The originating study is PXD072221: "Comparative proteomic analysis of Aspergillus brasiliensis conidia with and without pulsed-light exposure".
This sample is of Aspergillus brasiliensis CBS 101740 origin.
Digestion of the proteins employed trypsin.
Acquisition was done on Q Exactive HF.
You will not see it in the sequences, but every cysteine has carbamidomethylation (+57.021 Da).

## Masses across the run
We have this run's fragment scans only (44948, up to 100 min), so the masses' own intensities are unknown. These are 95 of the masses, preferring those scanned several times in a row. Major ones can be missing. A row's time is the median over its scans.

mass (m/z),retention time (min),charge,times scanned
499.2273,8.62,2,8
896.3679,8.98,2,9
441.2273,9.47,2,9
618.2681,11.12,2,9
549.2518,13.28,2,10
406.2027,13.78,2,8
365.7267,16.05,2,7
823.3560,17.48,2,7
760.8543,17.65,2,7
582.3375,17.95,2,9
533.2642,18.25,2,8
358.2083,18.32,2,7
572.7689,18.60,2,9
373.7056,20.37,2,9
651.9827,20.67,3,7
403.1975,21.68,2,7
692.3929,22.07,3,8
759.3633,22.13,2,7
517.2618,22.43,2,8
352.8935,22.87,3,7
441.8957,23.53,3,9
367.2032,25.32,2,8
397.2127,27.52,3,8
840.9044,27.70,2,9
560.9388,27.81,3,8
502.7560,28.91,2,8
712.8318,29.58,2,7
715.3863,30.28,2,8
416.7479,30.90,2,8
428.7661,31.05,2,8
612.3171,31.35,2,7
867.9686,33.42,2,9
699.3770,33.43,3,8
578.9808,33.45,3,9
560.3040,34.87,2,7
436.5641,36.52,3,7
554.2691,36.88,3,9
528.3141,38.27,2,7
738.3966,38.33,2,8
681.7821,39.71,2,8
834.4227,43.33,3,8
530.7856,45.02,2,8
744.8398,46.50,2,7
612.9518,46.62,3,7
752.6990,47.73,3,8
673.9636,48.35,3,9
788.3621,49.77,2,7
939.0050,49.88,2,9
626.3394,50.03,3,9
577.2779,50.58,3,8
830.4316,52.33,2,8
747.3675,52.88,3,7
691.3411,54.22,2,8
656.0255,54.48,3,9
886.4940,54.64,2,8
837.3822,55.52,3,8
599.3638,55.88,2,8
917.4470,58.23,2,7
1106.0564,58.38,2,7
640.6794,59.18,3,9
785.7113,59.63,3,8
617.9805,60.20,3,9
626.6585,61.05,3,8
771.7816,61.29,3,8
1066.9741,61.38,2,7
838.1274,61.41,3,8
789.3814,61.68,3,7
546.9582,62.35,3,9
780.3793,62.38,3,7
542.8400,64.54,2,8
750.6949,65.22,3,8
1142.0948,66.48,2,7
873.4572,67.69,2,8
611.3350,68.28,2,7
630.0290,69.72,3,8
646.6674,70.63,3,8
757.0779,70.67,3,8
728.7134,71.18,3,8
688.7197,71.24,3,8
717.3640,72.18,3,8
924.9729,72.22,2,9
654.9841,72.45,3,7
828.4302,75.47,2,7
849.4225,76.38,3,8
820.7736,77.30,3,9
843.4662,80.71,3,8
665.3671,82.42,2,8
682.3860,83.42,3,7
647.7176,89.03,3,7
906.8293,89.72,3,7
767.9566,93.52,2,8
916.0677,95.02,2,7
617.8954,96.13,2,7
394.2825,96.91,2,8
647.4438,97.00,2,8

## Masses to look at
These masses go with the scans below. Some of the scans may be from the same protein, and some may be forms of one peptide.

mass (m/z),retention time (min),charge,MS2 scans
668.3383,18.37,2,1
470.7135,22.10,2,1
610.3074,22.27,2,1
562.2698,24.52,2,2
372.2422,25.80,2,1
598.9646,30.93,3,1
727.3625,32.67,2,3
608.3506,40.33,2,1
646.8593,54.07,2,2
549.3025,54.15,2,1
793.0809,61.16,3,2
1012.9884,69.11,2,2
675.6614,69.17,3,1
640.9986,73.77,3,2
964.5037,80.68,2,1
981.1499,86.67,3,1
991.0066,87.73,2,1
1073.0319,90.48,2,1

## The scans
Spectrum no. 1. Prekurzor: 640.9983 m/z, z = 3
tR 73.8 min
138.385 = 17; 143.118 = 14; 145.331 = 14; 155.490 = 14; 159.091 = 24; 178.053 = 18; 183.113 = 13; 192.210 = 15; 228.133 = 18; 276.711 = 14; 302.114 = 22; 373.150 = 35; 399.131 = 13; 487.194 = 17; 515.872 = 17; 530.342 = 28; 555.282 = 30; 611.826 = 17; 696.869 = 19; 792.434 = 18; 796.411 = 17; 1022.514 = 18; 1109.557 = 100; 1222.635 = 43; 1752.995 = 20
Likeliest peptide: INDWAVISTEFDKLNR
Assignment confidence: 90%
Ions assigned: 1109.557 is y_9; 1222.635 is y_10; 373.150 is int(DWA); 555.282 is y_9++; 530.342 is y_4; 159.091 is imm W; 302.114 is int(DW); 696.869 is y_12++; 228.133 is b_2; 1022.514 is y_8; 792.434 is y_6; 611.826 is y_10++; 487.194 is int(NDWA)

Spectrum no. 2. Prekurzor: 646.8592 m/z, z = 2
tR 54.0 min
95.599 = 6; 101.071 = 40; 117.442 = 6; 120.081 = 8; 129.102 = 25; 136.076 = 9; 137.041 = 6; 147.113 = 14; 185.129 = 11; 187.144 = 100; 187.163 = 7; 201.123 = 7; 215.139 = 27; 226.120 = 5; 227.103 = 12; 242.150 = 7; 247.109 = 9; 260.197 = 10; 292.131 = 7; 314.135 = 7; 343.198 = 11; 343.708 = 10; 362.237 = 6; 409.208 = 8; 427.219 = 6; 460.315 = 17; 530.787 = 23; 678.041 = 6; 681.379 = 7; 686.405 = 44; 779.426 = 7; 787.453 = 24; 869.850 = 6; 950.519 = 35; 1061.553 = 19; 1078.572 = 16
Likeliest peptide: TLQYTPESILK
Assignment confidence: 99%
Ions assigned: 187.144 is a_2; 686.405 is y_6; 101.071 is imm Q; 950.519 is y_8; 215.139 is b_2; 129.102 is y_1-H2O; 787.453 is y_7; 530.787 is y_9-H2O++; 1061.553 is y_9-NH3; 460.315 is y_4; 1078.572 is y_9; 147.113 is y_1; 227.103 is int(PE); 343.198 is b_3; 260.197 is y_2; 343.708 is y_6++; 136.076 is imm Y; 242.150 is int(LQ); 314.135 is int(PES); 201.123 is int(SI); 292.131 is int(QY); 427.219 is int(PESI)

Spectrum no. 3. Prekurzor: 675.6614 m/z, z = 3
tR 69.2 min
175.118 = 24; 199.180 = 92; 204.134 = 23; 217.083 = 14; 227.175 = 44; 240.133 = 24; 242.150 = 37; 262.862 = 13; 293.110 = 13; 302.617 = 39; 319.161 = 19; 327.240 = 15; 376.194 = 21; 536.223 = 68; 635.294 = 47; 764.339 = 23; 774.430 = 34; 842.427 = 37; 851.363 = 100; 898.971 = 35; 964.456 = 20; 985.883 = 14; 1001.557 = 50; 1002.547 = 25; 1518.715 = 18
Likeliest peptide: AGLIYEAQNTLSEVCGSGR
Assignment confidence: 90%
Ions assigned: 851.363 is y_8; 199.180 is int(LI-CO); 536.223 is y_5; 635.294 is y_6; 227.175 is int(LI); 242.150 is b_3; 175.118 is y_1; 764.339 is y_7; 376.194 is y_4; 964.456 is y_9; 217.083 is int(SE)

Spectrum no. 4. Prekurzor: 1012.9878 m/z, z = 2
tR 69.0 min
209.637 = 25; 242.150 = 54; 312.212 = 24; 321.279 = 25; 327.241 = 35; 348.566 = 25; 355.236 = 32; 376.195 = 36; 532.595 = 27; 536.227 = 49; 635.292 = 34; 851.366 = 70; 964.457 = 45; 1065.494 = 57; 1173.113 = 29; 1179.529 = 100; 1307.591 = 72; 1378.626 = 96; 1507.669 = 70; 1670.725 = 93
Same neutral mass as scan 3, in a different charge state and at about the same time. Shared peaks include scan 3's b_3, y_4, y_5, y_6, y_8 and y_9.
Likeliest peptide: AGLIYEAQNTLSEVCGSGR
Assignment confidence: 99%
Ions assigned: 1179.529 is y_11; 1378.626 is y_13; 1670.725 is y_15; 1307.591 is y_12; 1507.669 is y_14; 851.366 is y_8; 1065.494 is y_10; 242.150 is b_3; 536.227 is y_5; 964.457 is y_9; 376.195 is y_4; 327.241 is a_4; 635.292 is y_6; 355.236 is b_4

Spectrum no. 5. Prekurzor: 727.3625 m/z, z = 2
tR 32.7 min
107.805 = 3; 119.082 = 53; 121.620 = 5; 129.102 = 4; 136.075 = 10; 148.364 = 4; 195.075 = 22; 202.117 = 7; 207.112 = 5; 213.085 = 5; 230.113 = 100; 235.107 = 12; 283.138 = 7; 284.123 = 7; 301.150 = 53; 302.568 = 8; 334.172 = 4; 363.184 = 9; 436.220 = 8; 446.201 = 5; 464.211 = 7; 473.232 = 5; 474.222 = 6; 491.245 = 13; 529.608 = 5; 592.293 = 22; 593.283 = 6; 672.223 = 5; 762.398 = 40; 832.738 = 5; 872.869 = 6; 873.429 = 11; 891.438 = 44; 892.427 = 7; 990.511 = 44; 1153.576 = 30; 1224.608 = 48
Likeliest peptide: TQAYVEGLTQSEK
Assignment confidence: 99%
Ions assigned: 230.113 is b_2; 301.150 is b_3; 1224.608 is y_11; 891.438 is y_8; 990.511 is y_9; 762.398 is y_7; 1153.576 is y_10; 592.293 is y_5; 491.245 is y_4; 235.107 is int(AY); 873.429 is y_8-H2O; 136.075 is imm Y; 363.184 is y_3; 436.220 is a_4; 283.138 is b_3-H2O; 464.211 is b_4; 202.117 is a_2; 284.123 is b_3-NH3; 474.222 is y_4-NH3; 446.201 is b_4-H2O; 213.085 is b_2-NH3; 473.232 is y_4-H2O; 207.112 is int(AY-CO); 129.102 is y_1-H2O

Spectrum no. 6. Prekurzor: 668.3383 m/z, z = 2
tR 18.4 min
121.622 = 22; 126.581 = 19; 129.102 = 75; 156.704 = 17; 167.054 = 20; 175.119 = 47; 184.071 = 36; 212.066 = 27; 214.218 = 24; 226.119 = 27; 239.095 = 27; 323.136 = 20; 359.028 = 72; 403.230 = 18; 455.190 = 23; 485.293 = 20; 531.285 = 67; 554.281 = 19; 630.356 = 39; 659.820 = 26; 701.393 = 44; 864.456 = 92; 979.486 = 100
Likeliest peptide: NNKDYAVQIDR
Assignment confidence: 99%
Ions assigned: 979.486 is y_8; 864.456 is y_7; 531.285 is y_4; 175.119 is y_1; 701.393 is y_6; 630.356 is y_5; 212.066 is b_2-NH3; 659.820 is p-NH3++; 455.190 is b_4-NH3; 403.230 is y_3

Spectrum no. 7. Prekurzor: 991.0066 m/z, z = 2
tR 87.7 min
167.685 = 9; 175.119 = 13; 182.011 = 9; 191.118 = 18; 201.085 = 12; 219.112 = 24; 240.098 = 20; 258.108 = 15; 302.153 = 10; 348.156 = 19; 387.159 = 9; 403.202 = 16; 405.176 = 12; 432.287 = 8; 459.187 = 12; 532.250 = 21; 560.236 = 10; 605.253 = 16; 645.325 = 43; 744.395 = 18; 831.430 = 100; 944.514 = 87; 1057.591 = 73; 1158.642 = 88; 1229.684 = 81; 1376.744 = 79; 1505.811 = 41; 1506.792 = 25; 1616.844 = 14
Likeliest peptide: FAEQEFATLLSVLENNR
Assignment confidence: 99%
Ions assigned: 831.430 is y_7; 1158.642 is y_10; 944.514 is y_8; 1229.684 is y_11; 1376.744 is y_12; 1057.591 is y_9; 645.325 is y_5; 1505.811 is y_13; 219.112 is b_2; 532.250 is y_4; 240.098 is int(EQ-H2O); 348.156 is b_3; 744.395 is y_6; 191.118 is a_2; 403.202 is y_3; 605.253 is b_5; 258.108 is int(EQ); 1616.844 is y_14-NH3; 175.119 is y_1; 405.176 is int(QEF); 459.187 is b_4-NH3; 201.085 is int(AE)

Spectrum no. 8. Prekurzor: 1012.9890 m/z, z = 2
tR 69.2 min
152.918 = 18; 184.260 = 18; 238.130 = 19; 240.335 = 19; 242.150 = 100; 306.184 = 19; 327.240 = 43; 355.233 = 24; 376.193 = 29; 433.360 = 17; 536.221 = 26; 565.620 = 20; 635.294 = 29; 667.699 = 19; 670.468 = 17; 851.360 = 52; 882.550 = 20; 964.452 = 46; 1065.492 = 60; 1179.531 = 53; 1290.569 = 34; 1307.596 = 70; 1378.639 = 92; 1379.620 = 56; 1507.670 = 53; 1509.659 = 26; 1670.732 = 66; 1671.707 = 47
Same neutral mass as scan 3, at another charge and at about the same time. Shared peaks include that scan's b_3, y_4, y_5, y_6, y_8 and y_9.
Likeliest peptide: AGLIYEAQNTLSEVCGSGR
Assignment confidence: 99%
Ions assigned: 242.150 is b_3; 1378.639 is y_13; 1307.596 is y_12; 1670.732 is y_15; 1065.492 is y_10; 1507.670 is y_14; 1179.531 is y_11; 851.360 is y_8; 964.452 is y_9; 327.240 is a_4; 1290.569 is y_12-NH3; 376.193 is y_4; 635.294 is y_6; 536.221 is y_5; 355.233 is b_4

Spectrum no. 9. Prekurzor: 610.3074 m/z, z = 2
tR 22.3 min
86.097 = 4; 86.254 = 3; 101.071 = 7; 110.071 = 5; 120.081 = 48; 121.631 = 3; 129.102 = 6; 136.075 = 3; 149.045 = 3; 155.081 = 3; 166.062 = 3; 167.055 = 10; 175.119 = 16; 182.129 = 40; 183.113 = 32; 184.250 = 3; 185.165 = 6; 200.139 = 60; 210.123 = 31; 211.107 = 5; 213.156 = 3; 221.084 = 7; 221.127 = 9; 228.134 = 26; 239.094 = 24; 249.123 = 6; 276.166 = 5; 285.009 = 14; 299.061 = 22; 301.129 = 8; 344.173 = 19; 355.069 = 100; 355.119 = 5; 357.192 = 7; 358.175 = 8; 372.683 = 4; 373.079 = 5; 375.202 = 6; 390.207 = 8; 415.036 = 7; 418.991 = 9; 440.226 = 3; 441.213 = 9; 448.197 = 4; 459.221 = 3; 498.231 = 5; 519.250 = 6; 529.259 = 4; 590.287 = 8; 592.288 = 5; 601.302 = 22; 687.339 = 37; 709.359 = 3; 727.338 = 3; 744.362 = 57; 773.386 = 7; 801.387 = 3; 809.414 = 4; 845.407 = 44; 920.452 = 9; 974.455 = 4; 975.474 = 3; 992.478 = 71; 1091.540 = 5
Likeliest peptide: QVFTGPAENTR
Assignment confidence: 99%
Ions assigned: 992.478 is y_9; 200.139 is a_2; 744.362 is y_7; 120.081 is imm F; 845.407 is y_8; 687.339 is y_6; 210.123 is b_2-H2O; 228.134 is b_2; 601.302 is p-H2O++; 344.173 is y_6++; 175.119 is y_1; 221.127 is int(FT-CO); 590.287 is y_5; 358.175 is b_3-NH3; 390.207 is y_3; 357.192 is b_3-H2O; 101.071 is a_1; 249.123 is int(FT); 375.202 is b_3; 519.250 is y_4; 276.166 is y_2; 211.107 is b_2-NH3; 1091.540 is y_10; 372.683 is y_7++; 974.455 is y_9-H2O; 155.081 is int(GP); 459.221 is b_4-NH3; 727.338 is y_7-NH3

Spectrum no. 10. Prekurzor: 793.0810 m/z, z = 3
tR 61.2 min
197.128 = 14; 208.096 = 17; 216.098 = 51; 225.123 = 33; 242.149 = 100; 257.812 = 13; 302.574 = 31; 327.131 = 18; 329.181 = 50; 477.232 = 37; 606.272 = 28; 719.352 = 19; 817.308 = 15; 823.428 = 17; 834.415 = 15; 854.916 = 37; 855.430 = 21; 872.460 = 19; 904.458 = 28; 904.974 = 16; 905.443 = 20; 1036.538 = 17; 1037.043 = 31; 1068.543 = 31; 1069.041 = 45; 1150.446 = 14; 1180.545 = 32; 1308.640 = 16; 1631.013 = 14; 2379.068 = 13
Likeliest peptide: LQSQIVTLADKSM(ox)NLLESNEK
Assignment confidence: 90%
Ions assigned: 242.149 is b_2; 216.098 is int(QS); 329.181 is b_3; 1069.041 is y_19++ 13C; 477.232 is y_4; 854.916 is y_15++; 225.123 is b_2-NH3; 1180.545 is y_10; 1068.543 is y_19++; 1037.043 is y_19-CH4SO++ 13C; 904.458 is y_16++; 606.272 is y_5; 872.460 is y_16-CH4SO++; 719.352 is y_6; 1036.538 is y_19-CH4SO++; 1308.640 is y_11

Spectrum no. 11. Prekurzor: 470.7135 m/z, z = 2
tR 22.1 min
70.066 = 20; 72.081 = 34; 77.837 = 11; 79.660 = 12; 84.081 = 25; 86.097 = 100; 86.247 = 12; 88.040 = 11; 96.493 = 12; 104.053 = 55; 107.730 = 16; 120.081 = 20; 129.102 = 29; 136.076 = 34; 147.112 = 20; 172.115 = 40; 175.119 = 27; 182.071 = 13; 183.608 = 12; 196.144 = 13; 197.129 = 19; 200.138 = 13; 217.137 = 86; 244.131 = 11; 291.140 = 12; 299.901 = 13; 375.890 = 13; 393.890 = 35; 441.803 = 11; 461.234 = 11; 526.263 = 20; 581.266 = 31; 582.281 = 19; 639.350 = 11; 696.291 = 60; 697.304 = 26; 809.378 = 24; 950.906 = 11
Likeliest peptide: MLDYNER
Assignment confidence: 70%
Ions assigned: 86.097 is imm L/I; 217.137 is a_2; 696.291 is y_5; 104.053 is imm M; 136.076 is imm Y; 581.266 is y_4; 175.119 is y_1; 809.378 is y_6; 291.140 is y_4++; 88.040 is imm D

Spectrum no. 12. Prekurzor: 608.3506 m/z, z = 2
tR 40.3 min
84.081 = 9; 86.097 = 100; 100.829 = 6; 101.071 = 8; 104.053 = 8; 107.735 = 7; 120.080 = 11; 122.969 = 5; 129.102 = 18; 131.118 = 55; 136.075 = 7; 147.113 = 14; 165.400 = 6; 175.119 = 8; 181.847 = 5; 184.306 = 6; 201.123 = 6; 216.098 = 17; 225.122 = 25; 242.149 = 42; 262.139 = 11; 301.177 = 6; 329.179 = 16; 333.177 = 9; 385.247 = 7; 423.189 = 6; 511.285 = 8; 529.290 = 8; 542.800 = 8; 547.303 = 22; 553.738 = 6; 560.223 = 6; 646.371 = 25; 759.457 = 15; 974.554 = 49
Likeliest peptide: LQSQIVTLADK
Assignment confidence: 99%
Ions assigned: 86.097 is imm L/I; 974.554 is y_9; 242.149 is b_2; 646.371 is y_6; 225.122 is b_2-NH3; 547.303 is y_5; 129.102 is y_1-H2O; 216.098 is int(QS); 329.179 is b_3; 759.457 is y_7; 147.113 is y_1; 262.139 is y_2; 333.177 is y_3; 84.081 is imm K-NH3; 529.290 is y_5-H2O; 542.800 is y_10-H2O++; 101.071 is imm Q; 201.123 is int(VT)

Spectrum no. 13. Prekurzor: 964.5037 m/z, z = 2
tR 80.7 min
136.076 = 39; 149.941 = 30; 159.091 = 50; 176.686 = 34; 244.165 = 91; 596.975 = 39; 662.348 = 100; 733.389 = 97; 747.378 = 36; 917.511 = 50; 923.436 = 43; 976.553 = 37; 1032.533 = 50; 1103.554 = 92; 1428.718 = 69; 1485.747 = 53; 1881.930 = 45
Likeliest peptide: VVGWGPDIADALAPTGYPK via the M+1 peak
Assignment confidence: 90%
Ions assigned: 662.348 is y_6; 733.389 is y_7; 1103.554 is y_11; 244.165 is y_2; 1428.718 is y_14; 1485.747 is y_15; 1032.533 is y_10; 159.091 is imm W; 917.511 is y_9; 136.076 is imm Y

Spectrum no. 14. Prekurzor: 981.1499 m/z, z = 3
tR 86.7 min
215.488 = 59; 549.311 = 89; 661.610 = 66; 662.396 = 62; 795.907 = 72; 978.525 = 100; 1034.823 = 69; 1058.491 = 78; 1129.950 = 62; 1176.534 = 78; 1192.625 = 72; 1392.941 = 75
Likeliest peptide: DLM(ox)LMSHLTEN(deam)IANFDVSTQILFNR via the M+2 peak
Assignment confidence: 30%
Competing matches: DLM(ox)LMSHLTENIAN(deam)FDVSTQILFNR via the M+2 peak (confidence 20%); DLMLM(ox)SHLTENIANFDVSTQILFNR via the M+3 peak (confidence 5%); DLM(ox)LMSHLTENIANFDVSTQILFNR via the M+3 peak (confidence 5%)
Ions assigned (first sequence): 978.525 is y_8; 549.311 is y_4; 1058.491 is b_9; 1192.625 is y_10; 662.396 is y_5

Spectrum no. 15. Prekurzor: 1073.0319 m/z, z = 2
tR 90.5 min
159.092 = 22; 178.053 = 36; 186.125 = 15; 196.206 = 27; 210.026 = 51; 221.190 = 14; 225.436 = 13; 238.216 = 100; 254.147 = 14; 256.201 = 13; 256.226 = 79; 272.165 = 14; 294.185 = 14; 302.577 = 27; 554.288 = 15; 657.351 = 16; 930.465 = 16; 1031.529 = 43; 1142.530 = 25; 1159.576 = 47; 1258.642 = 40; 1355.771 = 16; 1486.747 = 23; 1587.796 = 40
Likeliest peptide: ANTGDVTN(deam)LVQTLCSYLFK
Assignment confidence: 90%
Ions assigned: 1159.576 is y_9; 1031.529 is y_8; 1258.642 is y_10; 1587.796 is y_13; 1142.530 is y_9-NH3; 1486.747 is y_12; 657.351 is y_5; 930.465 is y_7; 294.185 is y_2

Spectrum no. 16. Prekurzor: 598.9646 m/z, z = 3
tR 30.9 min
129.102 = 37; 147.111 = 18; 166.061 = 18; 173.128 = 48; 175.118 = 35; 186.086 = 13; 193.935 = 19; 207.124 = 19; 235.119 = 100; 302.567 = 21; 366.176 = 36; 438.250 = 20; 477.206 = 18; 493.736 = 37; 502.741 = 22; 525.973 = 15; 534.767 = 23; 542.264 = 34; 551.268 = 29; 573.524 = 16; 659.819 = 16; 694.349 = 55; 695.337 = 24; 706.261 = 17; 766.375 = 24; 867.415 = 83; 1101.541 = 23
Likeliest peptide: SLQHIDPHTAEYIDR
Assignment confidence: 90%
Ions assigned: 235.119 is int(PH); 867.415 is y_7; 694.349 is b_6; 173.128 is a_2; 493.736 is y_8-H2O++; 366.176 is int(HID); 175.118 is y_1; 542.264 is b_10-NH3++; 551.268 is y_9++; 695.337 is y_5; 766.375 is y_6; 1101.541 is y_9; 502.741 is y_8++; 207.124 is int(PH-CO)

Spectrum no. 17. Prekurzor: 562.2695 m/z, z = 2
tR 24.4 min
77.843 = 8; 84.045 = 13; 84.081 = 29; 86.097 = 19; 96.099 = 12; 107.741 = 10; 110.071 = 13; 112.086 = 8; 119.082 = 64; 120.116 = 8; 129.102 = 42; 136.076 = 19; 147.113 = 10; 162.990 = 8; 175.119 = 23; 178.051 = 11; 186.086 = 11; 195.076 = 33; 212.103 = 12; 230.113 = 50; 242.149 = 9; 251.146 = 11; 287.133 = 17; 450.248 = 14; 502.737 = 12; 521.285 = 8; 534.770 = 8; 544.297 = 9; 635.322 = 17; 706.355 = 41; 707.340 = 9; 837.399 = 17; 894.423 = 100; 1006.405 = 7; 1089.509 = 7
Likeliest peptide: TQGMANAFQR
Assignment confidence: 99%
Ions assigned: 894.423 is y_8; 230.113 is b_2; 706.355 is y_6; 175.119 is y_1; 287.133 is b_3; 837.399 is y_7; 635.322 is y_5; 450.248 is y_3; 84.045 is imm Q-NH3; 212.103 is b_2-H2O; 186.086 is int(QG); 521.285 is y_4; 112.086 is imm R-NH3

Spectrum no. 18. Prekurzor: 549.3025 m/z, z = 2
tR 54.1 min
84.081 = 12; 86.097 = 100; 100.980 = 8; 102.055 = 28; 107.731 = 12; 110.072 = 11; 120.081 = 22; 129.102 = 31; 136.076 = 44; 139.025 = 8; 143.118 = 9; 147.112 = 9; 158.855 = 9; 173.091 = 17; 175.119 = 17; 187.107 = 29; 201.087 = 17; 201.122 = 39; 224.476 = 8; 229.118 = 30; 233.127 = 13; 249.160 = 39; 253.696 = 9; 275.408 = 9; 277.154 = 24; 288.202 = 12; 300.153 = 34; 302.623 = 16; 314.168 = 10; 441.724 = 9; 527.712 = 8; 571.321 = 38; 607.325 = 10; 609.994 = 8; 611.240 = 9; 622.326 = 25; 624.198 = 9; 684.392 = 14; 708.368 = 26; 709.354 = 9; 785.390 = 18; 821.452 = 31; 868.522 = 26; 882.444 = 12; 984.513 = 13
Likeliest peptide: IYLTMISTR
Assignment confidence: 98%
Ions assigned: 86.097 is imm L/I; 136.076 is imm Y; 249.160 is a_2; 821.452 is y_7; 708.368 is y_6; 622.326 is b_5; 277.154 is b_2; 175.119 is y_1; 984.513 is y_8; 607.325 is y_5

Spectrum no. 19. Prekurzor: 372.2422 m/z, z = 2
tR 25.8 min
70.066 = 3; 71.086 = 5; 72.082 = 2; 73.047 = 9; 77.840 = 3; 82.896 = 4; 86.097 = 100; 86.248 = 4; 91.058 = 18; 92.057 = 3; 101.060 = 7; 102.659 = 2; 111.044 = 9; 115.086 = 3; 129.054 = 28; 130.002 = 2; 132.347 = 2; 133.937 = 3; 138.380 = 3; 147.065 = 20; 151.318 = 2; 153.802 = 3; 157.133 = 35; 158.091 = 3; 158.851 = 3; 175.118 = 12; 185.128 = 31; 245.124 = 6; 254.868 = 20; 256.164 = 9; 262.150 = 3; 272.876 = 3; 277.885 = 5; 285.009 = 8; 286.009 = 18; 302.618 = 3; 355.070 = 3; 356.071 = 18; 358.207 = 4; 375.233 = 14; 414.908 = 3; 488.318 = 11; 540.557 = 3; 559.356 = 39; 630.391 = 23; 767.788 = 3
Likeliest peptide: IAAIISR
Assignment confidence: 99%
Ions assigned: 86.097 is imm L/I; 559.356 is y_5; 157.133 is a_2; 185.128 is b_2; 630.391 is y_6; 375.233 is y_3; 175.118 is y_1; 488.318 is y_4; 256.164 is b_3; 245.124 is y_2-NH3; 358.207 is y_3-NH3; 262.150 is y_2; 158.091 is y_1-NH3

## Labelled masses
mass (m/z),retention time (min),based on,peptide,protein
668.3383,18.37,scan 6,NNKDYAVQIDR,NIP1
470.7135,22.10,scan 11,MLDYNER (uncertain),"NIP1, if the peptide is right"
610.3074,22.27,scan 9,QVFTGPAENTR,NIP1
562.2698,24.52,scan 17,TQGMANAFQR,NIP1
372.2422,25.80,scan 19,IAAIISR,NIP1
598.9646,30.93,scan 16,SLQHIDPHTAEYIDR,NIP1
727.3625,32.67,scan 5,TQAYVEGLTQSEK,NIP1
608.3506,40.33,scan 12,LQSQIVTLADK,NIP1
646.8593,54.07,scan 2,TLQYTPESILK,NIP1
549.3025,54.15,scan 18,IYLTMISTR,NIP1
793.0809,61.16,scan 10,LQSQIVTLADKSM(ox)NLLESNEK,NIP1
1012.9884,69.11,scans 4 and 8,AGLIYEAQNTLSEVCGSGR,NIP1
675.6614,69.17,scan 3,AGLIYEAQNTLSEVCGSGR,NIP1
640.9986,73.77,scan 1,INDWAVISTEFDKLNR,NIP1
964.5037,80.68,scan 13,VVGWGPDIADALAPTGYPK via the M+1 peak,Uncharacterized protein (A0A1L9URU5)
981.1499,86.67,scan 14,DLM(ox)LMSHLTEN(deam)IANFDVSTQILFNR via the M+2 peak (only a guess),"NIP1, if the peptide is right"
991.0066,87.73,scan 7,FAEQEFATLLSVLENNR,NIP1
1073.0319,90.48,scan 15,ANTGDVTN(deam)LVQTLCSYLFK,NIP1

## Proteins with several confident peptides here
- Scans 1, 2, 3, 4, 5, 6, 7, 8, 9, 10, 12, 15, 16, 17, 18 and 19: 14 peptides of Eukaryotic translation initiation factor 3 subunit C (NIP1, A0A1L9UYV2). These scans cover residues 104-119, 177-187, 241-251, 290-298, 317-333, 379-393, 407-419, 469-487, 552-570, 655-665, 745-751, 780-800 and 806-815 of its 864 residues. Scans 11 and 14 may belong here too.